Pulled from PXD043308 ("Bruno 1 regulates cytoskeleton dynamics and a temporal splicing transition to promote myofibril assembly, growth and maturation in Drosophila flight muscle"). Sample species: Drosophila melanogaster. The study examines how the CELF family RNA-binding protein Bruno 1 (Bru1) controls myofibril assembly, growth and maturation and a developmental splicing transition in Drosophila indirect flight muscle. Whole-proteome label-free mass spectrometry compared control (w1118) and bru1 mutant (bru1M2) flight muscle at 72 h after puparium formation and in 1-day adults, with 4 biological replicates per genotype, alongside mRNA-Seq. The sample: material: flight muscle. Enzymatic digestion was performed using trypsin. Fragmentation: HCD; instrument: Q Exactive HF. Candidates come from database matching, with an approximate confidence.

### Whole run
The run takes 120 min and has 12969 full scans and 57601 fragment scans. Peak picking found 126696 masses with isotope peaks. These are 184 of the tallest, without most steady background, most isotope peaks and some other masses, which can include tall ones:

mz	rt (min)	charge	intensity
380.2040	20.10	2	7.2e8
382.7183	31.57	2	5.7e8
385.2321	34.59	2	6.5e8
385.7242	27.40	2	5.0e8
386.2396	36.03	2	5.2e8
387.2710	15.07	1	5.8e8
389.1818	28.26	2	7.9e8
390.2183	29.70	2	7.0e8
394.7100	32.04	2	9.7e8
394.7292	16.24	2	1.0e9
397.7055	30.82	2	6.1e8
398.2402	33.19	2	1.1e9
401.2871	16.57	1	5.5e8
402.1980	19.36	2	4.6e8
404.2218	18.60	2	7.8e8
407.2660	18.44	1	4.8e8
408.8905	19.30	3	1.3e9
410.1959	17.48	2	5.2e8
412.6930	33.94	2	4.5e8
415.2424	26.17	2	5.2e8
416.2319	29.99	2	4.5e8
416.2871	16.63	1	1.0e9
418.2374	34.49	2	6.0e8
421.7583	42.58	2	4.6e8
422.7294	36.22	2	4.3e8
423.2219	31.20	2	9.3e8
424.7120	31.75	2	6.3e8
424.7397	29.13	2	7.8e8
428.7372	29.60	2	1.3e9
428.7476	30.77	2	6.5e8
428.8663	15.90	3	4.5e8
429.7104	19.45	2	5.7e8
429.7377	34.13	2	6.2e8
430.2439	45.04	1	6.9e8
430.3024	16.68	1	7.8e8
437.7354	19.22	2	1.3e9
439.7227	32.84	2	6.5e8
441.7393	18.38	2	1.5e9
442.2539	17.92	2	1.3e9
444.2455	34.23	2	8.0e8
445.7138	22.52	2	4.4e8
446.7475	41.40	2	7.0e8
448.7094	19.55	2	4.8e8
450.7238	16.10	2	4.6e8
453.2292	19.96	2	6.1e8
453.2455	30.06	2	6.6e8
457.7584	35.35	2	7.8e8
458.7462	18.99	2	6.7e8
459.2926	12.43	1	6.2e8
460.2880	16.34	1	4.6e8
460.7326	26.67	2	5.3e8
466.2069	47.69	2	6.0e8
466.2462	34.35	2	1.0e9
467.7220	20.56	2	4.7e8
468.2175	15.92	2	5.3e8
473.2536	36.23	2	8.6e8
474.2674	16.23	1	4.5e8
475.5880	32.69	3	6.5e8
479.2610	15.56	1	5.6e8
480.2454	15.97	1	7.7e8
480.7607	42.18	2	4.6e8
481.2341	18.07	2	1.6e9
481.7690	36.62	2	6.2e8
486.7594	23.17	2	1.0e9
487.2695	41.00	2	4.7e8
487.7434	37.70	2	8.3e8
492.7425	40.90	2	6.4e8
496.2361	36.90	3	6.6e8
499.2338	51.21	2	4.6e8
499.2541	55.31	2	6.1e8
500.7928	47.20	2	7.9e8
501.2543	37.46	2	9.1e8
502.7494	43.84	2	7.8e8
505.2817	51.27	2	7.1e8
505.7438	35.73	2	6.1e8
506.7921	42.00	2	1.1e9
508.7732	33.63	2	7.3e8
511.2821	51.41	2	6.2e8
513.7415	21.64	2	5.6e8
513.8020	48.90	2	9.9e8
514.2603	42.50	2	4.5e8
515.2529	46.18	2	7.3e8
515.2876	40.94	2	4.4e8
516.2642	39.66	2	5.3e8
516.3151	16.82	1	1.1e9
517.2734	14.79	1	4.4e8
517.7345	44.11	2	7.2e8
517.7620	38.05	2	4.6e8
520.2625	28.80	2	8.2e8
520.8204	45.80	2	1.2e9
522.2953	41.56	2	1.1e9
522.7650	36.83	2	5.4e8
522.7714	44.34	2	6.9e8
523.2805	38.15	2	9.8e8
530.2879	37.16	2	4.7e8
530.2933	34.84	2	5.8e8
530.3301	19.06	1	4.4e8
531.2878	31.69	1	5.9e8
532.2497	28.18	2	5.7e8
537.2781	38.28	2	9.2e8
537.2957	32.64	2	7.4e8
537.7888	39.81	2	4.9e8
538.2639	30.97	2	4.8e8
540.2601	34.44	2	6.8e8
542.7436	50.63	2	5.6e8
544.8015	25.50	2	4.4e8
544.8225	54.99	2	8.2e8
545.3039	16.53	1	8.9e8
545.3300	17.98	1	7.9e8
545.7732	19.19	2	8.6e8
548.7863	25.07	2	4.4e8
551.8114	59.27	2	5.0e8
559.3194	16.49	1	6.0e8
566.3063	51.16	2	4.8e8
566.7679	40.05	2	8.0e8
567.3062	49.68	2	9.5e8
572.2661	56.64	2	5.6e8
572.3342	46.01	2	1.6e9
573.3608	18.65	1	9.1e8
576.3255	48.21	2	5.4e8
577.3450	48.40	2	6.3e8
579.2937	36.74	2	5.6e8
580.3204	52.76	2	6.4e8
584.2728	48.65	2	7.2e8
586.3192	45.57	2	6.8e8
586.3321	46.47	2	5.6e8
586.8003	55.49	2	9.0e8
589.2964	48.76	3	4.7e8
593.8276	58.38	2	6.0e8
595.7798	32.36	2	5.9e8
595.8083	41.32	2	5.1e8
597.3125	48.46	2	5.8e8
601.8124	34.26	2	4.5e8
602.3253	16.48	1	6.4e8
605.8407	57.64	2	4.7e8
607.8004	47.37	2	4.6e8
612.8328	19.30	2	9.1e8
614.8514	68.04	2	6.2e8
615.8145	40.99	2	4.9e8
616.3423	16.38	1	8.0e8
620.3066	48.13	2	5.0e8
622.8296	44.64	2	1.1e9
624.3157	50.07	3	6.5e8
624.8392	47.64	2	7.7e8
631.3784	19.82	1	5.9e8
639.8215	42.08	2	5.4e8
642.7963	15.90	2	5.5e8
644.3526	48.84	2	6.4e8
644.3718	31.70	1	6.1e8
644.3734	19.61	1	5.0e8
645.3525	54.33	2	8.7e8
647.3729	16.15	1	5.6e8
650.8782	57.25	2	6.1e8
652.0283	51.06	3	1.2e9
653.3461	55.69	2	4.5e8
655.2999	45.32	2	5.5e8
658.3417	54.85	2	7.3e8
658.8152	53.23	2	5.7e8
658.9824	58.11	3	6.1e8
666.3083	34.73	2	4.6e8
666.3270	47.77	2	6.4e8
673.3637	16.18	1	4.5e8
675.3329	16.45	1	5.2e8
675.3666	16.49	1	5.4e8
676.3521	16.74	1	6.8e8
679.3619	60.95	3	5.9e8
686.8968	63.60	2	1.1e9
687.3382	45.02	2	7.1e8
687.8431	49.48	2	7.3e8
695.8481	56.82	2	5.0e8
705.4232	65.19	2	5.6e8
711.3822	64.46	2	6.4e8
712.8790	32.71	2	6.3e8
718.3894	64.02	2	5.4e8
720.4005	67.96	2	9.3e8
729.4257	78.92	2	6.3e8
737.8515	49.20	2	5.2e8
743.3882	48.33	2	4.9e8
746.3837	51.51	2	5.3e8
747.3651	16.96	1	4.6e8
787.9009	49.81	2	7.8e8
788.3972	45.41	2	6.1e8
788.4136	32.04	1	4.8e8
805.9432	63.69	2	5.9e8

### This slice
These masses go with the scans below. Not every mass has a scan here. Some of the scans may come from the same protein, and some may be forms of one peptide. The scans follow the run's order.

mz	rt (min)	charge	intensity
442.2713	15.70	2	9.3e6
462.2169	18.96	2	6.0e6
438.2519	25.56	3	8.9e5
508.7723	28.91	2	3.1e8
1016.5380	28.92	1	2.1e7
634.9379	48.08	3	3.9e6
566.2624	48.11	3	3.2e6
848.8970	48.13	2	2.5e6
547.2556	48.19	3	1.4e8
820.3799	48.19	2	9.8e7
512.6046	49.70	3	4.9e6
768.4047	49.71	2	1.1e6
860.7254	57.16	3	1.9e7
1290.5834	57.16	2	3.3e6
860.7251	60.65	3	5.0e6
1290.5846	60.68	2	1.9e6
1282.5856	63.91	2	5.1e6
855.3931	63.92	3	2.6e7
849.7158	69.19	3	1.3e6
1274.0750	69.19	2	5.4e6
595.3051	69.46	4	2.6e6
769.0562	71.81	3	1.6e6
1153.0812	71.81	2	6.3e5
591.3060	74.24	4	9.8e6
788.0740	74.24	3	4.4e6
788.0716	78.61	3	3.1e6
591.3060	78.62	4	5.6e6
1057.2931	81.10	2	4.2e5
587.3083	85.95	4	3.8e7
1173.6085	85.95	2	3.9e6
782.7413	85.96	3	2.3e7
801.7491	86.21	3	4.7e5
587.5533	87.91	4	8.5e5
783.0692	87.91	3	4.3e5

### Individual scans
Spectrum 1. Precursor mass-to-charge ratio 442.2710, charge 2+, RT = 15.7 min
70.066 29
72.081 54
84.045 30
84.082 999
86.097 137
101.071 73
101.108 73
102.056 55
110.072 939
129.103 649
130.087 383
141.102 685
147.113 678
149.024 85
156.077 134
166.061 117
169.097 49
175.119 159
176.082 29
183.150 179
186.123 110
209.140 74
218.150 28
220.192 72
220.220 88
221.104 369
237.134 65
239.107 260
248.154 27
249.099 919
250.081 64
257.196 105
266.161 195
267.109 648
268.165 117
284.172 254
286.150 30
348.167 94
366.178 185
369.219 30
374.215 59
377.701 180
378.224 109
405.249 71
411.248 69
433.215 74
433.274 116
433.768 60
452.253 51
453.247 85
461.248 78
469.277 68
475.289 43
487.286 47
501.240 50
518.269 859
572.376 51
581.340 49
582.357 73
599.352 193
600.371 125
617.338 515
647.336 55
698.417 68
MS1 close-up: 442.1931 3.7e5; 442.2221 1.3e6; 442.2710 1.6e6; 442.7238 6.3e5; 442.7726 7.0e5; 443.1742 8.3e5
What it could be:
1) K[Carbamidomethyl]VTTIHK, good, 85%
2) something else, speculative, 15%
Source protein: Isocitrate dehydrogenase (NAD(+)) 3 non-catalytic subunit gamma, isoform A (Idh3g, Q8MT18)
Identified fragments:
Imm-V	72.081
Imm-K-NH3	84.082
Imm-L/I	86.097
Imm-K	101.108
Imm-H	110.072
y1-H2O	129.103
y1-NH3	130.087
y1	147.113
a2	257.196
y2-H2O	266.161
b2-NH3	268.165
y2	284.172
b6++	369.219
internal TTIH	453.247
b4-H2O	469.277
b4	487.286
a5	572.376
y5-H2O	581.340
b5-H2O	582.357
y5	599.352
b5	600.371
y6	698.417

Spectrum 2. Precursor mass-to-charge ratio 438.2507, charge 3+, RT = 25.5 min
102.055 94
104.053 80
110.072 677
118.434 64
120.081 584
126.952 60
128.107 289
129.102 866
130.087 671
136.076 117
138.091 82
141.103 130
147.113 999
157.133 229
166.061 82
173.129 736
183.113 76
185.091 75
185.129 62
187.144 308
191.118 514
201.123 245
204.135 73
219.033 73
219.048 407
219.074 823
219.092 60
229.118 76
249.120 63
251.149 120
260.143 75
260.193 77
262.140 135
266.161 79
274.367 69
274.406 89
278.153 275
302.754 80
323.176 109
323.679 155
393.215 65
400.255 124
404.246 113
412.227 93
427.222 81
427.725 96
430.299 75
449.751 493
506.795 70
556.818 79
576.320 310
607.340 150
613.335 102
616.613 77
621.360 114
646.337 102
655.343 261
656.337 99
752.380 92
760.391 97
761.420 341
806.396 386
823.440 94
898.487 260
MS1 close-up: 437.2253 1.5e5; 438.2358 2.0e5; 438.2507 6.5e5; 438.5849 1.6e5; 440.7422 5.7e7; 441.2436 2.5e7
What it could be:
1) VTTIHK[Carbamidomethyl]ANIMK, tentative, 50%
2) VTTIH[Carbamidomethyl]KANIMK, speculative, 25%
3) something else, speculative, 25%
Localization is not certain.
Source protein: Isocitrate dehydrogenase (NAD(+)) 3 non-catalytic subunit gamma, isoform A (Idh3g, Q8MT18), if the peptide is right
Identified fragments (best match):
Imm-M	104.053
Imm-H	110.072
y1-H2O	129.102
y1-NH3	130.087
y1	147.113
a2	173.129
b2-H2O	183.113
b2	201.123
y2-H2O	260.143
y2	278.153
y7++	449.751
y9++	556.818
y5	576.320
y10++	607.340
y7	898.487

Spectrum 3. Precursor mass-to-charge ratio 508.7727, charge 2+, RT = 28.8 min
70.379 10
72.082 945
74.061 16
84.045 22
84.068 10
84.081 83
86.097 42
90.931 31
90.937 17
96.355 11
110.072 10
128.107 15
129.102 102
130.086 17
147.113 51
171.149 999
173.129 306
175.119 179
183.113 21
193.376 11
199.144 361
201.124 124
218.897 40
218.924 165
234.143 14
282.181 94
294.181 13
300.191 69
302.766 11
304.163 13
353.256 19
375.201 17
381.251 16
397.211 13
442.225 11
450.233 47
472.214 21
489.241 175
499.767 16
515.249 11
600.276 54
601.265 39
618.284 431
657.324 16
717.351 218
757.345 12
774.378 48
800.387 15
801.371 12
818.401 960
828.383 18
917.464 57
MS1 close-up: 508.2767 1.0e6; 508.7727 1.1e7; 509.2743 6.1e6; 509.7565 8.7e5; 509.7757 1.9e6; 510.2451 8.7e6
What it could be:
1) VVTVENAER, firm, 99%
Source protein: Isocitrate dehydrogenase (NAD(+)) 3 non-catalytic subunit gamma, isoform A (Idh3g, Q8MT18)
Identified fragments:
Imm-V	72.082
Imm-T	74.061
Imm-E-H2O	84.045
a2	171.149
internal VT-CO	173.129
y1	175.119
internal VT-H2O	183.113
b2	199.144
internal VT	201.124
b3-H2O	282.181
b3	300.191
y2	304.163
y3	375.201
b4-H2O	381.251
y8-H2O++	450.233
y4-NH3	472.214
y4	489.241
precursor-H2O++	499.767
y5-H2O	600.276
y5	618.284
y6	717.351
y7-H2O	800.387
y7-NH3	801.371
y7	818.401
y8	917.464

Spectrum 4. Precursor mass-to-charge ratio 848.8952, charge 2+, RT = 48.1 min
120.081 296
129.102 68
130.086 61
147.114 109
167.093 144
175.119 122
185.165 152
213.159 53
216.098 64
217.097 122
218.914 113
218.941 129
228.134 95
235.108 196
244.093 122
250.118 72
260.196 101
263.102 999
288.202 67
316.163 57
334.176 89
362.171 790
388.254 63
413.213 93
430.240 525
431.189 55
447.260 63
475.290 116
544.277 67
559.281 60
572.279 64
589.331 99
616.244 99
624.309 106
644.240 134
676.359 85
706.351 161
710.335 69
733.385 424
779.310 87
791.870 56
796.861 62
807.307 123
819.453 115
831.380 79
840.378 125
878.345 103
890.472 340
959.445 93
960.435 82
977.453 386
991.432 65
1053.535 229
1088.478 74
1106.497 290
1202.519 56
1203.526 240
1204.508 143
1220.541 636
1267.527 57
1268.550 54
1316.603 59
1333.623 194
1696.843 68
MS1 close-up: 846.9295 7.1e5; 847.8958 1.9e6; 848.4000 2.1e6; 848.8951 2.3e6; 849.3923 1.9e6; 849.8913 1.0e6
What it could be:
1) NYGDH[Carbamidomethyl]YAIFEPGTR, fair, 75%
2) something else, speculative, 25%
Source protein: Isocitrate dehydrogenase (NAD(+)) 3 non-catalytic subunit gamma, isoform A (Idh3g, Q8MT18), if the peptide is right
Identified fragments:
Imm-F	120.081
y1	175.119
a2	250.118
y3-NH3	316.163
y4-NH3	413.213
y4	430.240
internal FEPG	431.189
y5	559.281
a5	616.244
y10++	624.309
b5	644.240
y6	706.351
y12++	710.335
a6	779.310
y13++	791.870
b6	807.307
precursor-NH3++	840.378
b7	878.345
y8	890.472
b8	991.432
y9	1053.535
b10	1267.527

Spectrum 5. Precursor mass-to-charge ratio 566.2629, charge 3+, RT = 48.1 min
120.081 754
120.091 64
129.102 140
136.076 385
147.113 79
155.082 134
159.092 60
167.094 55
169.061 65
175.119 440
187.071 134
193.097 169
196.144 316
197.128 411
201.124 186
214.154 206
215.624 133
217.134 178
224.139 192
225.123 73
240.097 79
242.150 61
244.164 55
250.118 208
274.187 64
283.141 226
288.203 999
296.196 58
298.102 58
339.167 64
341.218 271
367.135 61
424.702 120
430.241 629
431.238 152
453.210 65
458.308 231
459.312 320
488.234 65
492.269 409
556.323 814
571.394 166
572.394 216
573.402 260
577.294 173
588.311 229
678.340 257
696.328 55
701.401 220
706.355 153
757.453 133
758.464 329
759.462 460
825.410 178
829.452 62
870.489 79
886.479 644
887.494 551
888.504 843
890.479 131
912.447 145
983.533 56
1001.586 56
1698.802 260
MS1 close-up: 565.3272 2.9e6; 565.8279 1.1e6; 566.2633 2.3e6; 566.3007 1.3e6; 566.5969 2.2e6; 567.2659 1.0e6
What it could be:
1) [Carbamidomethyl]-NYGDHYAIFEPGTR, speculative, 30%
2) NYGDH[Carbamidomethyl]YAIFEPGTR, speculative, 10%
3) something else, tentative, 60%
Localization is not certain.
Source protein: Isocitrate dehydrogenase (NAD(+)) 3 non-catalytic subunit gamma, isoform A (Idh3g, Q8MT18), if the peptide is right
Identified fragments (best match):
Imm-F	120.081
Imm-Y	136.076
y1	175.119
y4++	215.624
y4	430.241
y6	706.355
y8	890.479

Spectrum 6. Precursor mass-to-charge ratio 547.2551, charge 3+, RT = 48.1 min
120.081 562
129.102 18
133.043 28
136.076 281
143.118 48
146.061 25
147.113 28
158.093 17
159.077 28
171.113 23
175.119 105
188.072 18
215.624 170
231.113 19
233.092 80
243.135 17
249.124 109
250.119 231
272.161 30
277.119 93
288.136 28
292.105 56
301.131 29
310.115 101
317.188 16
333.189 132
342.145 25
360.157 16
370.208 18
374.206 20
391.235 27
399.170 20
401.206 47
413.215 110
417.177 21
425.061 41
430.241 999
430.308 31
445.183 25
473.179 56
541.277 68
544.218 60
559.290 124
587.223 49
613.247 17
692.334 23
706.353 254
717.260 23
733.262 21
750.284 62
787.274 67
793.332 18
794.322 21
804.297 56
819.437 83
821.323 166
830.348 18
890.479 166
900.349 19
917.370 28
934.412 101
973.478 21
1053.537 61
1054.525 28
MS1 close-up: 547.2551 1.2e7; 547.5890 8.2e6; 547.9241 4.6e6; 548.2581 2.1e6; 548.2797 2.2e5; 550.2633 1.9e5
What it could be:
1) NYGDHYAIFEPGTR, firm, 99%
Source protein: Isocitrate dehydrogenase (NAD(+)) 3 non-catalytic subunit gamma, isoform A (Idh3g, Q8MT18)
Identified fragments:
Imm-F	120.081
Imm-Y	136.076
y1-NH3	158.093
internal GT	159.077
y1	175.119
y4++	215.624
internal FE-CO	249.124
a2	250.119
internal FE	277.119
internal HY	301.131
internal GDH	310.115
y3	333.189
y4-NH3	413.215
y4	430.241
internal YGDH	473.179
y5-H2O	541.277
b5	587.223
y6	706.353
b6-NH3	733.262
b6	750.284
a7	793.332
b7-NH3	804.297
y7	819.437
b7	821.323
y8	890.479
b8	934.412
y9	1053.537

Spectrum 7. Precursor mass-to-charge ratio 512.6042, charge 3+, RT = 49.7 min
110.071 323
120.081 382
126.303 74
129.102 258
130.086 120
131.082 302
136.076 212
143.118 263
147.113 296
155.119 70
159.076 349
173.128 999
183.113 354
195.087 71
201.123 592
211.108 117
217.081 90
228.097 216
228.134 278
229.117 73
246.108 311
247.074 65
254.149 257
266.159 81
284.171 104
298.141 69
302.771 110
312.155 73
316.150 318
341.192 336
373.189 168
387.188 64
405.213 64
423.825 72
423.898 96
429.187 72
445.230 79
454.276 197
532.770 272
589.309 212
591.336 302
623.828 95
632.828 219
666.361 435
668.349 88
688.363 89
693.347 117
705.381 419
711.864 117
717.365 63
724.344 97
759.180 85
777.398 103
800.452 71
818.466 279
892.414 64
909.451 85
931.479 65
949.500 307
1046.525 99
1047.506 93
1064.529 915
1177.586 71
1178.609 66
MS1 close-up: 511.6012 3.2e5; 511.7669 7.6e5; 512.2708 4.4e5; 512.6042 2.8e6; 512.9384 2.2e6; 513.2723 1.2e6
What it could be:
1) ISASIDMLNHLGHK, firm, 99%
Source protein: Isocitrate dehydrogenase (NAD(+)) 3 non-catalytic subunit gamma, isoform A (Idh3g, Q8MT18)
Identified fragments:
Imm-H	110.071
y1-H2O	129.102
y1-NH3	130.086
internal SA-CO	131.082
y1	147.113
internal SA	159.076
a2	173.128
b2-H2O	183.113
internal GH	195.087
b2	201.123
internal SAS-H2O	228.097
internal LN	228.134
internal ID	229.117
internal SAS	246.108
internal DM	247.074
b3-H2O	254.149
y2-H2O	266.159
y2	284.171
internal SID-H2O	298.141
internal SID	316.150
y3	341.192
internal ASID	387.188
internal HLGH	445.230
y4	454.276
y9++	532.770
y10++	589.309
y5	591.336
y11-H2O++	623.828
y11++	632.828
y12++	668.349
y6-NH3	688.363
y6	705.381
y13++	711.864
y7	818.466
y8	949.500
y9-H2O	1046.525
y9-NH3	1047.506
y9	1064.529
b11-H2O	1177.586

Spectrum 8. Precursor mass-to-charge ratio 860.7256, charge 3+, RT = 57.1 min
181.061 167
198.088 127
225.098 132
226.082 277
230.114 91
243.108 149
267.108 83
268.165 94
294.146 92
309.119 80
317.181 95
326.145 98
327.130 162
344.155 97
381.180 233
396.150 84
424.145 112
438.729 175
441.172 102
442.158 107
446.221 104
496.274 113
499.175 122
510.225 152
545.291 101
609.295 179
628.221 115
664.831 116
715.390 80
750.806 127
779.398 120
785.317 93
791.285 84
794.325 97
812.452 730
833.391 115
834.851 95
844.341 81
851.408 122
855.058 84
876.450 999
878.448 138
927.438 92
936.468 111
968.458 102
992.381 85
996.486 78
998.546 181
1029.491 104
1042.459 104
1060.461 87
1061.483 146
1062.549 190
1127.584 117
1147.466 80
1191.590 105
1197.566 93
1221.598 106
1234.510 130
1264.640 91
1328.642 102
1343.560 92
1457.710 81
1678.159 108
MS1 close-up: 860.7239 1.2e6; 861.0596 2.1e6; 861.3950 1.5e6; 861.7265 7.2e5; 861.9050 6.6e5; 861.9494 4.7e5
What it could be:
1) QNTDGEYAMLEHESVPGIVESM[Oxidation]K, firm, 99%
Source protein: Isocitrate dehydrogenase (NAD(+)) 3 non-catalytic subunit gamma, isoform A (Idh3g, Q8MT18)
Identified fragments:
b2-H2O	225.098
b2-NH3	226.082
b2	243.108
internal EH	267.108
internal PGI	268.165
y2	294.146
y3-CH4SO	317.181
b3-H2O	326.145
b3-NH3	327.130
b3	344.155
y3	381.180
internal EHE	396.150
y8++	438.729
b4-H2O	441.172
b4-NH3	442.158
y4-CH4SO	446.221
internal PGIVE	496.274
b5-NH3	499.175
y4	510.225
y5-CH4SO	545.291
y5	609.295
b6-NH3	628.221
y12++	664.831
b13-H2O++	750.806
y7	779.398
b7-NH3	791.285
b14-H2O++	794.325
y8-CH4SO	812.452
b15-NH3++	844.341
y15++	851.408
precursor-NH3+++	855.058
y8	876.450
y17-CH4SO++	936.468
y17++	968.458
b9-H2O	992.381
y10-CH4SO	998.546
y19-CH4SO++	1029.491
y19++	1061.483
y10	1062.549
y11	1191.590
b11-H2O	1234.510
y12	1328.642
y13	1457.710

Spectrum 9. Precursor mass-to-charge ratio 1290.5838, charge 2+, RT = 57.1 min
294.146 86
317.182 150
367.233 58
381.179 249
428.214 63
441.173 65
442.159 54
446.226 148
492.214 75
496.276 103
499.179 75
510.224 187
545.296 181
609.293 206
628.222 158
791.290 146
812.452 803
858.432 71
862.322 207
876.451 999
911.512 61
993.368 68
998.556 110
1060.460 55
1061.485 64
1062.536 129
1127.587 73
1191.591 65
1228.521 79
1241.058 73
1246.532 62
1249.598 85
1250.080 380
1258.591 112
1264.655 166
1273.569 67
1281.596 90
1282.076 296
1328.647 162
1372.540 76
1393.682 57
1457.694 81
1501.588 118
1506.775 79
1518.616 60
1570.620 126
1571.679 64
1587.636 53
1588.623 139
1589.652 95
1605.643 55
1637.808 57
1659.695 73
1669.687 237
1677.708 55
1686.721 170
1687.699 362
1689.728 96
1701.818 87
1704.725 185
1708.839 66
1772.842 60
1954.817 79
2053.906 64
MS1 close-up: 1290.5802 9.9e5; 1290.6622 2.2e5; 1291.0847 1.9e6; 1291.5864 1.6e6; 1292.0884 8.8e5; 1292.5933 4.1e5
The same neutral mass as scan 8, at another charge and at about the same time. The peaks in common include that scan's y4, y5, y8, y10, y11, y12, y13 and y19++.
What it could be:
1) QNTDGEYAMLEHESVPGIVESM[Oxidation]K, firm, 99%
Source protein: Isocitrate dehydrogenase (NAD(+)) 3 non-catalytic subunit gamma, isoform A (Idh3g, Q8MT18)
Identified fragments:
y2	294.146
y3-CH4SO	317.182
internal VPGI	367.233
y3	381.179
b4-H2O	441.173
b4-NH3	442.159
y4-CH4SO	446.226
y4-H2O	492.214
internal PGIVE	496.276
b5-NH3	499.179
y4	510.224
y5-CH4SO	545.296
y5	609.293
b6-NH3	628.222
b7-NH3	791.290
y8-CH4SO	812.452
y8-H2O	858.432
b8-NH3	862.322
y8	876.451
y9-CH4SO	911.512
b9-NH3	993.368
y10-CH4SO	998.556
y19++	1061.485
y10	1062.536
y11-CH4SO	1127.587
y11	1191.591
y12-CH4SO	1264.655
precursor-H2O++	1281.596
precursor-NH3++	1282.076
y12	1328.647
b12-NH3	1372.540
y13	1457.694
b13-NH3	1501.588
y14-CH4SO	1506.775
b13	1518.616
b14-H2O	1587.636
b14-NH3	1588.623
b14	1605.643
y15-CH4SO	1637.808
b15-H2O	1686.721
b15-NH3	1687.699
y15	1701.818
b15	1704.725
y16	1772.842
b18-NH3	1954.817
b19-NH3	2053.906

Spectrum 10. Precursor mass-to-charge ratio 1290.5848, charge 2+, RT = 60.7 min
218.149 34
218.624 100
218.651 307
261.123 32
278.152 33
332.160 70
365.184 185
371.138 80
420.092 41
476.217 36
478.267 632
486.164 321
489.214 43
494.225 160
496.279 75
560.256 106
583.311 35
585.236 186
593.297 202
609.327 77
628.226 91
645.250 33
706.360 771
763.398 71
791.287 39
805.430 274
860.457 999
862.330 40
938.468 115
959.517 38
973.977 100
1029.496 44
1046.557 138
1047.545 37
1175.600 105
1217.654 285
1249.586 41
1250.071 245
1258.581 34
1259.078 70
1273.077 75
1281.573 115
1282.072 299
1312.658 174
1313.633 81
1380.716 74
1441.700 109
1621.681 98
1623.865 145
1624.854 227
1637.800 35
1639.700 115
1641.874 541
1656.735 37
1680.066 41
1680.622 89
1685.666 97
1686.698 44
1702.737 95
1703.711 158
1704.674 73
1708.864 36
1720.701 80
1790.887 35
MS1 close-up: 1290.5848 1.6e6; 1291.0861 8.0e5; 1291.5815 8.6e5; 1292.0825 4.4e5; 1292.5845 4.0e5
What it could be:
1) QNTDGEYAM[Oxidation]LEHESVPGIVESMK, firm, 99%
Source protein: Isocitrate dehydrogenase (NAD(+)) 3 non-catalytic subunit gamma, isoform A (Idh3g, Q8MT18)
Identified fragments:
y2-NH3	261.123
y2	278.152
y3	365.184
y4-H2O	476.217
y4	494.225
internal PGIVE	496.279
internal PGIVES	583.311
y5	593.297
b6-NH3	628.226
b6	645.250
y7	763.398
b7-NH3	791.287
y8	860.457
b8-NH3	862.330
y9	959.517
y10	1046.557
y11	1175.600
precursor-CH4SO++	1258.581
precursor-CH4SO++ isotope	1259.078
precursor-H2O++	1281.573
precursor-NH3++	1282.072
y12	1312.658
y13	1441.700
b15-NH3	1703.711
y16-CH4SO	1708.864
b15	1720.701

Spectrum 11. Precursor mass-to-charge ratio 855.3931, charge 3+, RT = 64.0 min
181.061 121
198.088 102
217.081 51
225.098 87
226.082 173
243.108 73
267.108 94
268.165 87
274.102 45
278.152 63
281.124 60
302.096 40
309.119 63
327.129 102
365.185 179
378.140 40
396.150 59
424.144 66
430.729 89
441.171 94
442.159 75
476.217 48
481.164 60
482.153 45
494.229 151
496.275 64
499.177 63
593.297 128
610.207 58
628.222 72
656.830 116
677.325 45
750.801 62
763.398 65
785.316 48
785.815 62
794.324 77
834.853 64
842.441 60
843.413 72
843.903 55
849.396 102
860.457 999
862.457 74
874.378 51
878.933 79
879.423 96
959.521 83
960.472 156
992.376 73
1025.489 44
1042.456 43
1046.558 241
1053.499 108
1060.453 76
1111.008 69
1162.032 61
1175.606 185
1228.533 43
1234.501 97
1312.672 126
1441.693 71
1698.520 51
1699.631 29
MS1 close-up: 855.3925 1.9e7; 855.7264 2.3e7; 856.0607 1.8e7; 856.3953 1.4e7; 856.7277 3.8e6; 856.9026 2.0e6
Relative to scan 9, this peptide measures about 16.00 Da lighter. Moved by the same mass: that scan's y2 to 278.152, y3 to 365.185, y4 to 494.229, y5 to 593.297, y8 to 860.457.
What it could be:
1) QNTDGEYAMLEHESVPGIVESMK, firm, 99%
Source protein: Isocitrate dehydrogenase (NAD(+)) 3 non-catalytic subunit gamma, isoform A (Idh3g, Q8MT18)
Identified fragments:
internal TD	217.081
b2-H2O	225.098
b2-NH3	226.082
b2	243.108
internal EH	267.108
internal PGI	268.165
internal TDG	274.102
y2	278.152
internal DGE	302.096
b3-NH3	327.129
y3	365.185
internal EHE-H2O	378.140
internal EHE	396.150
y8++	430.729
b4-H2O	441.171
b4-NH3	442.159
y4-H2O	476.217
y4	494.229
internal PGIVE	496.275
b5-NH3	499.177
y5	593.297
b6-NH3	628.222
y12++	656.830
b13-H2O++	750.801
y7	763.398
b14-H2O++	794.324
y8-H2O	842.441
y15++	843.413
precursor-H2O+++	849.396
y8	860.457
y16++	878.933
y9	959.521
y17++	960.472
b9-H2O	992.376
y10	1046.558
y19++	1053.499
y20++	1111.008
y11	1175.606
b11-H2O	1234.501
y12	1312.672
y13	1441.693

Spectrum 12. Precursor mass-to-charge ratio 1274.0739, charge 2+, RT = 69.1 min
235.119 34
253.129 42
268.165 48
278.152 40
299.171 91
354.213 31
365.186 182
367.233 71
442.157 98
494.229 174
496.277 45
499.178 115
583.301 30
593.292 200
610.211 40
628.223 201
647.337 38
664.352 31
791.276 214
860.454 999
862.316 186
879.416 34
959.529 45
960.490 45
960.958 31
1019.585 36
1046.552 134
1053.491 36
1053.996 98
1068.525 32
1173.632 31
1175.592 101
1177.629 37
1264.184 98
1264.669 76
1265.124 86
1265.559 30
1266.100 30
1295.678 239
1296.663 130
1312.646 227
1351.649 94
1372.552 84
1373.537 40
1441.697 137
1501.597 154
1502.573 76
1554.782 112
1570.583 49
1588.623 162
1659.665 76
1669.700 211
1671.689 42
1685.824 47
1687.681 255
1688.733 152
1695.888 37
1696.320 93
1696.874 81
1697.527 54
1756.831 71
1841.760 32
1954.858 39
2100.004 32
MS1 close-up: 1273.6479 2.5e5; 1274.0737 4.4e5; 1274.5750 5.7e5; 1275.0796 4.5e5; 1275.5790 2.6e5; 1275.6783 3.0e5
Compared with scan 11, the neutral mass is about 17.02 Da lighter. Recurring here: scan 11's y5, y8, y9, y10, y11, y12, y13 and y19++.
What it could be:
1) [Gln->pyro-Glu]-QNTDGEYAMLEHESVPGIVESMK, firm, 99%
Source protein: Isocitrate dehydrogenase (NAD(+)) 3 non-catalytic subunit gamma, isoform A (Idh3g, Q8MT18)
Identified fragments:
internal PGI	268.165
y2	278.152
y3	365.186
internal VPGI	367.233
b4	442.157
y4	494.229
internal PGIVE	496.277
b5	499.178
y5	593.292
b6-H2O	610.211
b6	628.223
b7	791.276
y8	860.454
b8	862.316
y9	959.529
y10	1046.552
y19++	1053.491
y11	1175.592
precursor-NH3++	1265.559
y12	1312.646
b12	1372.552
y13	1441.697
b13	1501.597
y14	1554.782
b14-H2O	1570.583
b14	1588.623
b15-H2O	1669.700
y15	1685.824
b15	1687.681
y16	1756.831
b17	1841.760
b18	1954.858

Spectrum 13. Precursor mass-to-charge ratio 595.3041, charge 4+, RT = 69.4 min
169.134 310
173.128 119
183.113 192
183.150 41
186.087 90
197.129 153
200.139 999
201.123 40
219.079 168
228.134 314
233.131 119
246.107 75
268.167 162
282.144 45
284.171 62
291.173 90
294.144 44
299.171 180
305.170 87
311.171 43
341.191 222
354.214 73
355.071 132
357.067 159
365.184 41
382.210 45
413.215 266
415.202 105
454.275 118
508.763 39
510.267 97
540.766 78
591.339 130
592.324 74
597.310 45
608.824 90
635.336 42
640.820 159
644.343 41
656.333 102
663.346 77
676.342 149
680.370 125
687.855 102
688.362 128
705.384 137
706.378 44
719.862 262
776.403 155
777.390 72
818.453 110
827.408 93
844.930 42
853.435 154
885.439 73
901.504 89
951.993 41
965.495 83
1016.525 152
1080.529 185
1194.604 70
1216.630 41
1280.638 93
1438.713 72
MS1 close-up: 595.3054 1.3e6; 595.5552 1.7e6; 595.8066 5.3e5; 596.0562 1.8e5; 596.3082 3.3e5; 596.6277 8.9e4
Compared with scan 7, this peptide measures about 842.40 Da heavier. The peaks in common include scan 7's y2, y3, y4, y5, y6 and y7.
What it could be:
1) NIANPVAM[Oxidation]ISASIDM[Oxidation]LNHLGHK, firm, 99%
Source protein: Isocitrate dehydrogenase (NAD(+)) 3 non-catalytic subunit gamma, isoform A (Idh3g, Q8MT18)
Identified fragments:
internal PV-CO	169.134
internal IS-CO	173.128
internal IS-H2O	183.113
internal AN	186.087
internal PV	197.129
a2	200.139
internal IS	201.123
internal AM[Oxidation]	219.079
b2	228.134
internal SAS	246.107
internal PVA	268.167
b3-NH3	282.144
y2	284.171
b3	299.171
internal NPV	311.171
y3	341.191
internal ANPV	382.210
b4	413.215
internal PVAM[Oxidation]	415.202
y4	454.275
y9-CH4SO++	508.763
b5	510.267
y9++	540.766
y5	591.339
y10++	597.310
y11-CH4SO++	608.824
y11++	640.820
y12-CH4SO++	644.343
b7-NH3	663.346
y12++	676.342
b7	680.370
y13-CH4SO++	687.855
y6-NH3	688.362
y6	705.384
y13++	719.862
y14++	776.403
y7	818.453
b8	827.408
y16-CH4SO++	853.435
y16++	885.439
y8-CH4SO	901.504
y8	965.495
y9-CH4SO	1016.525
y9	1080.529
y11	1280.638
y13	1438.713

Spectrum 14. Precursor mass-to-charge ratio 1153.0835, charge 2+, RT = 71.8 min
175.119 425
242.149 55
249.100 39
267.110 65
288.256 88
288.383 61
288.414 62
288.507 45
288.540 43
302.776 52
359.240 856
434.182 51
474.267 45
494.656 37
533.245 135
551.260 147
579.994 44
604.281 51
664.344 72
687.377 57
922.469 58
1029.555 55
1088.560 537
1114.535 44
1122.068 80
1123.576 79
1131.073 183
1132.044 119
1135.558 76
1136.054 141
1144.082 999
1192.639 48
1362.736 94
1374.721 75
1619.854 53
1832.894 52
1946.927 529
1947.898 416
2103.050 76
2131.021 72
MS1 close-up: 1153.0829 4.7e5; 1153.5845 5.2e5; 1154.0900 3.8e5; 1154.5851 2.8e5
What it could be:
1) EHANVIQEAVYQTIVNDAIR with a sodium ion in place of a proton (+21.982 Da) (unlocalised), good, 90%
Source protein: Isocitrate dehydrogenase (NAD(+)) 3 non-catalytic subunit gamma, isoform A (Idh3g, Q8MT18)
Identified fragments:
y1	175.119
internal IQ	242.149
b2-H2O	249.100
b2	267.110
y3	359.240
b4-H2O	434.182
y4	474.267
b5-H2O	533.245
b5	551.260
b6	664.344
y6	687.377
y9	1029.555
y19++	1088.560
precursor-H2O++	1144.082
y10	1192.639
y12	1362.736
b17	1946.927
a19	2103.050
b19	2131.021

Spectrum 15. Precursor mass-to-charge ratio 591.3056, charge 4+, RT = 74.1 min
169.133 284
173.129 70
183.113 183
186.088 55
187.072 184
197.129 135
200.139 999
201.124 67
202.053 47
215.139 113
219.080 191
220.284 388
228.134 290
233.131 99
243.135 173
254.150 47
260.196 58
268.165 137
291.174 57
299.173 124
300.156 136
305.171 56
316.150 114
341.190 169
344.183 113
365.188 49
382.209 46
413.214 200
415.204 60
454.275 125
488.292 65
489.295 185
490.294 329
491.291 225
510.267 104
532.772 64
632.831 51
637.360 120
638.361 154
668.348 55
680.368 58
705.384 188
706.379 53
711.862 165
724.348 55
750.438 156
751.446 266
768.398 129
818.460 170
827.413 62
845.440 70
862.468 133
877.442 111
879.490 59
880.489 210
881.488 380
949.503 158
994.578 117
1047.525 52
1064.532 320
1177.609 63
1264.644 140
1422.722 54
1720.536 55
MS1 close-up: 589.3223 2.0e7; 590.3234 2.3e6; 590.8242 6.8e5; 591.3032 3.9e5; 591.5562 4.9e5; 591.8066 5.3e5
Against scan 13, the neutral mass is about 15.99 Da lighter. The peaks in common include scan 13's b4, b5, b7, b8, y3, y4, y6 and y7. Shifted by that mass, divided by the ion's charge: that scan's y8 to 949.503, y9 to 1064.532, y9++ to 532.772, y11 to 1264.644, y11++ to 632.831.
What it could be:
1) NIANPVAM[Oxidation]ISASIDMLNHLGHK, firm, 99%
Source protein: Isocitrate dehydrogenase (NAD(+)) 3 non-catalytic subunit gamma, isoform A (Idh3g, Q8MT18)
Identified fragments:
internal PV-CO	169.133
internal IS-CO	173.129
internal IS-H2O	183.113
internal AN	186.088
internal PV	197.129
a2	200.139
internal IS	201.124
internal AM[Oxidation]	219.080
b2	228.134
internal PVA	268.165
b3	299.173
internal SID	316.150
y3	341.190
internal ANPV	382.209
b4	413.214
internal PVAM[Oxidation]	415.204
y4	454.275
b5	510.267
y9++	532.772
y11++	632.831
y12++	668.348
b7	680.368
y6	705.384
y13++	711.862
y14++	768.398
y7	818.460
b8	827.413
y16-CH4SO++	845.440
y16++	877.442
y8	949.503
y9	1064.532
y10	1177.609
y11	1264.644
y13	1422.722

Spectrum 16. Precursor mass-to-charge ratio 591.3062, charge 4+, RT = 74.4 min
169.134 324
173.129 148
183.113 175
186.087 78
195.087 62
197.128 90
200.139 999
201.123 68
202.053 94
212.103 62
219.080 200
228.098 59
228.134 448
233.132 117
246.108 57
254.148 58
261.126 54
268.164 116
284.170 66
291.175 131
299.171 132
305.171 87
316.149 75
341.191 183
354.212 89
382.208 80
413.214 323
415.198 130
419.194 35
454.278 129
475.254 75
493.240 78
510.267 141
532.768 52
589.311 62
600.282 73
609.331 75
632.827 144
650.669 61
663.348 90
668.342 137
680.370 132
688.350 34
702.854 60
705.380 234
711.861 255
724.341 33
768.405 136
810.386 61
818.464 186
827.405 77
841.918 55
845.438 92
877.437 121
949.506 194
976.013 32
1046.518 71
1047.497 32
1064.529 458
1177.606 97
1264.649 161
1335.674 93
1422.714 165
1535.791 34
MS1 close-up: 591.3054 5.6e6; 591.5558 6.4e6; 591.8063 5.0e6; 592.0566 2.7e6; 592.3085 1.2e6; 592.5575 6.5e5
Same precursor as scan 15 and at about the same time. Recurring here: scan 15's y10, y11, y11++, y12++, y13, y13++, y14++ and y16++.
What it could be:
1) NIANPVAM[Oxidation]ISASIDMLNHLGHK, firm, 99%
Source protein: Isocitrate dehydrogenase (NAD(+)) 3 non-catalytic subunit gamma, isoform A (Idh3g, Q8MT18)
Identified fragments:
internal PV-CO	169.134
internal IS-CO	173.129
internal IS-H2O	183.113
internal AN	186.087
internal GH	195.087
internal PV	197.128
a2	200.139
internal IS	201.123
internal NP	212.103
internal AM[Oxidation]	219.080
internal SAS-H2O	228.098
b2	228.134
internal M[Oxidation]I-CO	233.132
internal SAS	246.108
internal M[Oxidation]I	261.126
internal PVA	268.164
y2	284.170
b3	299.171
internal SID	316.149
y3	341.191
internal ANPV	382.208
b4	413.214
internal PVAM[Oxidation]	415.198
internal AM[Oxidation]IS	419.194
y4	454.278
y8++	475.254
b5-NH3	493.240
b5	510.267
y9++	532.768
y10++	589.311
b6	609.331
y11++	632.827
y18+++	650.669
b7-NH3	663.348
y12++	668.342
b7	680.370
y6-NH3	688.350
y13-H2O++	702.854
y6	705.380
y13++	711.861
y14++	768.405
b8-NH3	810.386
y7	818.464
b8	827.405
y15++	841.918
y16-CH4SO++	845.438
y16++	877.437
y8	949.506
y9-H2O	1046.518
y9-NH3	1047.497
y9	1064.529
y10	1177.606
y11	1264.649
y12	1335.674
y13	1422.714
y14	1535.791

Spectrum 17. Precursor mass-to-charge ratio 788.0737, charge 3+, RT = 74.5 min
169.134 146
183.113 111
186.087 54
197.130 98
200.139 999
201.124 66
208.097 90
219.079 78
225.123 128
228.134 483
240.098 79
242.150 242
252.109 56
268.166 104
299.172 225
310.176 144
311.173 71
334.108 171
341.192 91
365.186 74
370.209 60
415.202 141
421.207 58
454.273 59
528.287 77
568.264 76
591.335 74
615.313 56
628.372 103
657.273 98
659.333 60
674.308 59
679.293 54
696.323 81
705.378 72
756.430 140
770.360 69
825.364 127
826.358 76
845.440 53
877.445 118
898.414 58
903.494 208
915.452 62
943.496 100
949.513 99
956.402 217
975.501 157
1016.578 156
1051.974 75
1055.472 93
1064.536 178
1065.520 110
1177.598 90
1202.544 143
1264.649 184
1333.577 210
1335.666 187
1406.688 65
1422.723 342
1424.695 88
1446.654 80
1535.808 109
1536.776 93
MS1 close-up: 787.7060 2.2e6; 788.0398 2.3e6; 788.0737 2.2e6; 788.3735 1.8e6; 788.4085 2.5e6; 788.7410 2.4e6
The same neutral mass as scan 16, in a different charge state and at about the same time. Recurring here: scan 16's y8, y9, y10, y11, y12, y13, y14 and y16++.
What it could be:
1) NIANPVAM[Oxidation]ISASIDMLNHLGHK, firm, 99%
Source protein: Isocitrate dehydrogenase (NAD(+)) 3 non-catalytic subunit gamma, isoform A (Idh3g, Q8MT18)
Identified fragments:
internal PV-CO	169.134
internal IS-H2O	183.113
internal AN	186.087
internal PV	197.130
a2	200.139
internal IS	201.124
internal AM[Oxidation]	219.079
b2	228.134
internal NH	252.109
internal PVA	268.166
b3	299.172
internal NPV	311.173
y3	341.192
internal PVAM[Oxidation]	415.202
y4	454.273
internal PVAM[Oxidation]I	528.287
y5	591.335
internal PVAM[Oxidation]IS	615.313
y12-H2O++	659.333
y6	705.378
y16-CH4SO++	845.440
y16++	877.445
y18-CH4SO++	943.496
y8	949.513
y18++	975.501
y9	1064.536
y10	1177.598
y11	1264.649
y12	1335.666
y13	1422.723
y14	1535.808
Apparently also in the isolation window: LQQFFNHIMFVMEQEEYK (3+, m/z 787.71): b2 242.150, y2 310.176, b3 370.209, y4 568.264, y5 696.323, y6 825.364, b7 915.452, y7 956.402, y8 1055.472, y9 1202.544, y10 1333.577

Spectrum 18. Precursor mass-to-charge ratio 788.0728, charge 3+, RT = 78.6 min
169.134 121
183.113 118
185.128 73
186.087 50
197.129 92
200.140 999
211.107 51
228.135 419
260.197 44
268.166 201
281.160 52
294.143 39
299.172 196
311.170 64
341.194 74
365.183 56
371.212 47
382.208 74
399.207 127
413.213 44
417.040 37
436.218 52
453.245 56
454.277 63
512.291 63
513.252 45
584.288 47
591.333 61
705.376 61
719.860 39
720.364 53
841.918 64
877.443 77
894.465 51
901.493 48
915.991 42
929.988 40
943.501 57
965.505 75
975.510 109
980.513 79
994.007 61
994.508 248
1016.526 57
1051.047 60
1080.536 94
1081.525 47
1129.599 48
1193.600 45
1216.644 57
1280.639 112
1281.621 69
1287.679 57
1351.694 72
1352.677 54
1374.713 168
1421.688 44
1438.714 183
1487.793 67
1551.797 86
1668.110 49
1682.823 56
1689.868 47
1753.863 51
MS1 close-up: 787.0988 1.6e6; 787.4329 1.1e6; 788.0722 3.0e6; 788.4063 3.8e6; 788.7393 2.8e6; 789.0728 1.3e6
Same neutral mass as scan 16, at another charge, but 4 min later. A modification may sit on another residue here, which would move the fragments between the two sites. Recurring here: that scan's b2, b3, b4, y3, y4, y6, y15++ and y16++.
What it could be:
1) NIANPVAMISASIDM[Oxidation]LNHLGHK, firm, 99%
Source protein: Isocitrate dehydrogenase (NAD(+)) 3 non-catalytic subunit gamma, isoform A (Idh3g, Q8MT18)
Identified fragments:
internal PV-CO	169.134
internal IA	185.128
internal AN	186.087
internal PV	197.129
a2	200.140
b2-NH3	211.107
b2	228.135
internal PVA	268.166
b3-H2O	281.160
b3	299.172
internal NPV	311.170
y3	341.194
internal ANPV	382.208
internal PVAM	399.207
b4	413.213
y4	454.277
internal PVAMI	512.291
y5	591.333
y6	705.376
y13++	719.860
y13++ isotope	720.364
y15++	841.918
y16++	877.443
y18-CH4SO++	943.501
y8	965.505
y18++	975.510
b10-NH3	994.508
y9-CH4SO	1016.526
y9	1080.536
y10	1193.600
y11-CH4SO	1216.644
y11	1280.639
y12-CH4SO	1287.679
y12	1351.694
y13-CH4SO	1374.713
y13-NH3	1421.688
y13	1438.714
y14-CH4SO	1487.793
y14	1551.797
y15	1682.823
y16-CH4SO	1689.868
y16	1753.863

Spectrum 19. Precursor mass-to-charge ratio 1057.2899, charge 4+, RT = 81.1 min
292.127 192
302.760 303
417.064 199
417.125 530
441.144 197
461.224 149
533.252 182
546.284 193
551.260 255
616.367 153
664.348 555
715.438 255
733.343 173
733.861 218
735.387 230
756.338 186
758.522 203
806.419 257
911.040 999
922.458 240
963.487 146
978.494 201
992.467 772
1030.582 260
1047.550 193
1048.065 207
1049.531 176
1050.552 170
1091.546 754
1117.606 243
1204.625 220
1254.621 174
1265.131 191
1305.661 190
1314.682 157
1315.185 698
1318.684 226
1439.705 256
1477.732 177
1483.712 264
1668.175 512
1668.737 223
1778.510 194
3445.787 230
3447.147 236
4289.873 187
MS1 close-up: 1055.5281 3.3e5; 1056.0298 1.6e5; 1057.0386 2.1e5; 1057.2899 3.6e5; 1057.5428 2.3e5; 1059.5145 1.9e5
What it could be:
1) EHANVIQEAVYQTIVNDAIRTPDIGGTNSSTDVVENILK selected as M+2, fair, 70%
2) EHANVIQEAVYQTIVN[Deamidated]DAIRTPDIGGTNSSTDVVENILK selected as M+1, speculative, 15%
3) something else, speculative, 15%
Deamidation and a 13C precursor both add about 1 Da.
Source protein: Isocitrate dehydrogenase (NAD(+)) 3 non-catalytic subunit gamma, isoform A (Idh3g, Q8MT18)
Identified fragments (best match):
internal YQ	292.127
b8++	461.224
b5-H2O	533.252
b10++	546.284
b5	551.260
y5	616.367
b6	664.348
y6	715.438
b13-H2O++	733.343
b13-NH3++	733.861
b9	992.467
y9	1030.582
y20-H2O++	1049.531
b10	1091.546
y10	1117.606
y11	1204.625
b11	1254.621
y24++	1265.131
y25-H2O++	1305.661
y25++	1314.682
y25++ isotope	1315.185
y12	1318.684
b13	1483.712

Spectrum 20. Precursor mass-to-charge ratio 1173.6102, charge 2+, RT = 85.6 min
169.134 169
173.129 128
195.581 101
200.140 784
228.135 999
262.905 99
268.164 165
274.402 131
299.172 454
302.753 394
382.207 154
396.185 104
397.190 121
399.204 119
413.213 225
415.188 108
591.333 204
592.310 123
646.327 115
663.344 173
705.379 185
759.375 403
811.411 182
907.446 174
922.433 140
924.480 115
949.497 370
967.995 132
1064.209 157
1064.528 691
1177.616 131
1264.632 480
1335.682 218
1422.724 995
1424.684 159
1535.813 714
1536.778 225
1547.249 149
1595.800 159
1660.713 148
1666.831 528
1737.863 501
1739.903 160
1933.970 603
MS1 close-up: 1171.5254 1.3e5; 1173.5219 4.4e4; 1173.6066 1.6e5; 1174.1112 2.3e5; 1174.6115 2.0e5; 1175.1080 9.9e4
Relative to scan 15, this peptide measures about 15.99 Da lighter. Recurring here: scan 15's b3, b4, y6, y8, y9, y10, y11 and y13. Moved by the same mass: scan 15's b8 to 811.411.
What it could be:
1) NIANPVAMISASIDMLNHLGHK, firm, 99%
Source protein: Isocitrate dehydrogenase (NAD(+)) 3 non-catalytic subunit gamma, isoform A (Idh3g, Q8MT18)
Identified fragments:
a2	200.140
b2	228.135
internal PVA	268.164
b3	299.172
internal ANPV	382.207
b4-NH3	396.185
internal PVAM	399.204
b4	413.213
y5	591.333
b6-NH3	592.310
b7-NH3	663.344
y6	705.379
b8	811.411
b9	924.480
y8	949.497
y9	1064.528
y10	1177.616
y11	1264.632
y12	1335.682
y13	1422.724
y14	1535.813
y15	1666.831
y16	1737.863
y18	1933.970

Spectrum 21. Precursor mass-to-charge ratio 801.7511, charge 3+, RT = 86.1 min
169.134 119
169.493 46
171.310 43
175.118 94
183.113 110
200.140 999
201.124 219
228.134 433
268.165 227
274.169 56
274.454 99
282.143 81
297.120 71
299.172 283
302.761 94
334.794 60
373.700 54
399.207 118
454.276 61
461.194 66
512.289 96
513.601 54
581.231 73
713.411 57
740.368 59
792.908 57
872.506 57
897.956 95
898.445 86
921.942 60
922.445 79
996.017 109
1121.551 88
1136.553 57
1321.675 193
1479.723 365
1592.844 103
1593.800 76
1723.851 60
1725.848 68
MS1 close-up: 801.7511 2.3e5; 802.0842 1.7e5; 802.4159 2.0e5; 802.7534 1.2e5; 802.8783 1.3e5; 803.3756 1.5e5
What it could be:
1) NIANPVAMISASIDMLNH[Carbamidomethyl]LGHK, speculative, 30%
2) something else, fair, 70%
Source protein: Isocitrate dehydrogenase (NAD(+)) 3 non-catalytic subunit gamma, isoform A (Idh3g, Q8MT18), if the peptide is right
Identified fragments:
internal IS-H2O	183.113
a2	200.140
internal IS	201.124
b2	228.134
internal PVA	268.165
b3-NH3	282.143
b3	299.172
internal PVAM	399.207
y4	454.276
internal PVAMI	512.289
y13++	740.368
y16++	897.956
y18++	996.017
y9	1121.551
y11	1321.675
y13	1479.723
y14	1592.844
y15	1723.851

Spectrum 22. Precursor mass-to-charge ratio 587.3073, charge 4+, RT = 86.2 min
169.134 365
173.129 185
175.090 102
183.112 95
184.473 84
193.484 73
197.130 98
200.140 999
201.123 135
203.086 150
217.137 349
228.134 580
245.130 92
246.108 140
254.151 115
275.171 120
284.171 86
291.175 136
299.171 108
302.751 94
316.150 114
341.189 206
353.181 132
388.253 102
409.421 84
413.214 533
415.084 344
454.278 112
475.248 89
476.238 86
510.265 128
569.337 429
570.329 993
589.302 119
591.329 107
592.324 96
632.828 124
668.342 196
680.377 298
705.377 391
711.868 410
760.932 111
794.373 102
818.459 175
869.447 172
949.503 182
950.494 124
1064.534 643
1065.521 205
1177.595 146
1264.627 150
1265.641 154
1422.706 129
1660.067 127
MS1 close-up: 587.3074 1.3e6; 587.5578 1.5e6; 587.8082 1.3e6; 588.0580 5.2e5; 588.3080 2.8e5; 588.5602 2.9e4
The same neutral mass as scan 20, at another charge. The peaks in common include scan 20's b4, y5, y6, y8, y9, y10, y11 and y13.
What it could be:
1) NIANPVAMISASIDMLNHLGHK, firm, 99%
Source protein: Isocitrate dehydrogenase (NAD(+)) 3 non-catalytic subunit gamma, isoform A (Idh3g, Q8MT18)
Identified fragments:
internal PV-CO	169.134
internal IS-CO	173.129
internal AM-CO	175.090
internal IS-H2O	183.112
internal PV	197.130
a2	200.140
internal IS	201.123
internal AM	203.086
internal MI-CO	217.137
b2	228.134
internal MI	245.130
internal SAS	246.108
y2	284.171
b3	299.171
internal SID	316.150
y3	341.189
b4	413.214
y4	454.278
y8++	475.248
b5	510.265
y10++	589.302
y5	591.329
y11++	632.828
y12++	668.342
b7	680.377
y6	705.377
y13++	711.868
b8-NH3	794.373
y7	818.459
y16++	869.447
y8	949.503
y9	1064.534
b11-NH3	1065.521
y10	1177.595
y11	1264.627
b13-NH3	1265.641
y13	1422.706

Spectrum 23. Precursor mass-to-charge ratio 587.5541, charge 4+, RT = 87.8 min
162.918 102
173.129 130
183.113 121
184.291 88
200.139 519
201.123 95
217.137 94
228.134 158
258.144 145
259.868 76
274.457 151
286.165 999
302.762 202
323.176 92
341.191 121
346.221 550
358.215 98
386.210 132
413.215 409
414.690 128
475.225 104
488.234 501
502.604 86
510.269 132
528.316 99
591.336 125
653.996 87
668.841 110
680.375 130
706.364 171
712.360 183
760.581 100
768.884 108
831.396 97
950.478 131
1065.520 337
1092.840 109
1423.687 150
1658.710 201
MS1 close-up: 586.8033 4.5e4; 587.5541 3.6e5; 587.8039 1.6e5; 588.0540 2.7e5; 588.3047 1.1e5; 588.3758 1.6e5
Relative to scan 20, this peptide measures about 0.98 Da heavier. The peaks in common include that scan's b2, b4 and y5. Moved by the same mass: that scan's y6 to 706.364, y8 to 950.478, y9 to 1065.520, y13 to 1423.687.
What it could be:
1) NIANPVAMISASIDMLN[Deamidated]HLGHK, firm, 99%
Source protein: Isocitrate dehydrogenase (NAD(+)) 3 non-catalytic subunit gamma, isoform A (Idh3g, Q8MT18)
Identified fragments:
a2	200.139
b2	228.134
y3	341.191
b4	413.215
b5	510.269
y5	591.336
y12++	668.841
b7	680.375
y6	706.364
y13++	712.360
y14++	768.884
y8	950.478
y9	1065.520
y13	1423.687

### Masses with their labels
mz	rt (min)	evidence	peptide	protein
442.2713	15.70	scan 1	K[Carbamidomethyl]VTTIHK	Idh3g
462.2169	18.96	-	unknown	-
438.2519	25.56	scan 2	VTTIHK[Carbamidomethyl]ANIMK (uncertain)	Idh3g, if the peptide is right
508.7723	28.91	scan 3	VVTVENAER	Idh3g
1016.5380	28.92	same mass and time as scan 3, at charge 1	VVTVENAER	Idh3g
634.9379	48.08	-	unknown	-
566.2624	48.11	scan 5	[Carbamidomethyl]-NYGDHYAIFEPGTR (only a guess)	Idh3g, if the peptide is right
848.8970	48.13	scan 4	NYGDH[Carbamidomethyl]YAIFEPGTR (uncertain)	Idh3g, if the peptide is right
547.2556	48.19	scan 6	NYGDHYAIFEPGTR	Idh3g
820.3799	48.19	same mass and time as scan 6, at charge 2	NYGDHYAIFEPGTR	Idh3g
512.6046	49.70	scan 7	ISASIDMLNHLGHK	Idh3g
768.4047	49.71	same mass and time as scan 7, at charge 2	ISASIDMLNHLGHK	Idh3g
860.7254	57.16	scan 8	QNTDGEYAMLEHESVPGIVESM[Oxidation]K	Idh3g
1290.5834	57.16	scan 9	QNTDGEYAMLEHESVPGIVESM[Oxidation]K	Idh3g
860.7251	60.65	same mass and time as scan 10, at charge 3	QNTDGEYAM[Oxidation]LEHESVPGIVESMK	Idh3g
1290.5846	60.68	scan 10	QNTDGEYAM[Oxidation]LEHESVPGIVESMK	Idh3g
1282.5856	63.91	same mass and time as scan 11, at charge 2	QNTDGEYAMLEHESVPGIVESMK	Idh3g
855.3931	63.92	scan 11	QNTDGEYAMLEHESVPGIVESMK	Idh3g
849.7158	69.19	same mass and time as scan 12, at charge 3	[Gln->pyro-Glu]-QNTDGEYAMLEHESVPGIVESMK	Idh3g
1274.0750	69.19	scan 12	[Gln->pyro-Glu]-QNTDGEYAMLEHESVPGIVESMK	Idh3g
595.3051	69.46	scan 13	NIANPVAM[Oxidation]ISASIDM[Oxidation]LNHLGHK	Idh3g
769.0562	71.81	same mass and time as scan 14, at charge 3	EHANVIQEAVYQTIVNDAIR + a sodium ion in place of a proton (+21.982 Da) (site open)	Idh3g
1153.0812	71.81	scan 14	EHANVIQEAVYQTIVNDAIR with a sodium ion in place of a proton (+21.982 Da) (unlocalised)	Idh3g
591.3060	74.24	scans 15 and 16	NIANPVAM[Oxidation]ISASIDMLNHLGHK	Idh3g
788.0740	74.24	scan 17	NIANPVAM[Oxidation]ISASIDMLNHLGHK	Idh3g
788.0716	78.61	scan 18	NIANPVAMISASIDM[Oxidation]LNHLGHK	Idh3g
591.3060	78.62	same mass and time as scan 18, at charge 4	NIANPVAMISASIDM[Oxidation]LNHLGHK	Idh3g
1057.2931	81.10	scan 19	EHANVIQEAVYQTIVNDAIRTPDIGGTNSSTDVVENILK selected as M+2 (uncertain)	Idh3g
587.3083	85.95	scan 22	NIANPVAMISASIDMLNHLGHK	Idh3g
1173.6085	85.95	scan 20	NIANPVAMISASIDMLNHLGHK	Idh3g
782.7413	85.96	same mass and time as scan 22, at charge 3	NIANPVAMISASIDMLNHLGHK	Idh3g
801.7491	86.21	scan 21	NIANPVAMISASIDMLNH[Carbamidomethyl]LGHK (only a guess)	Idh3g, if the peptide is right
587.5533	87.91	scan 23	NIANPVAMISASIDMLN[Deamidated]HLGHK	Idh3g
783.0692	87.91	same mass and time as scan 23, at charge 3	NIANPVAMISASIDMLN[Deamidated]HLGHK	Idh3g

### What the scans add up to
- Scans 1, 3, 6, 7, 8, 9, 10, 11, 12, 13, 14, 15, 16, 17, 18, 19, 20, 22 and 23: 8 peptides of Isocitrate dehydrogenase (NAD(+)) 3 non-catalytic subunit gamma, isoform A (Idh3g, Q8MT18). These scans cover residues 171-202, 218-224, 301-314 and 324-384 of its 402 residues. Scans 2, 4, 5 and 21 may belong here too.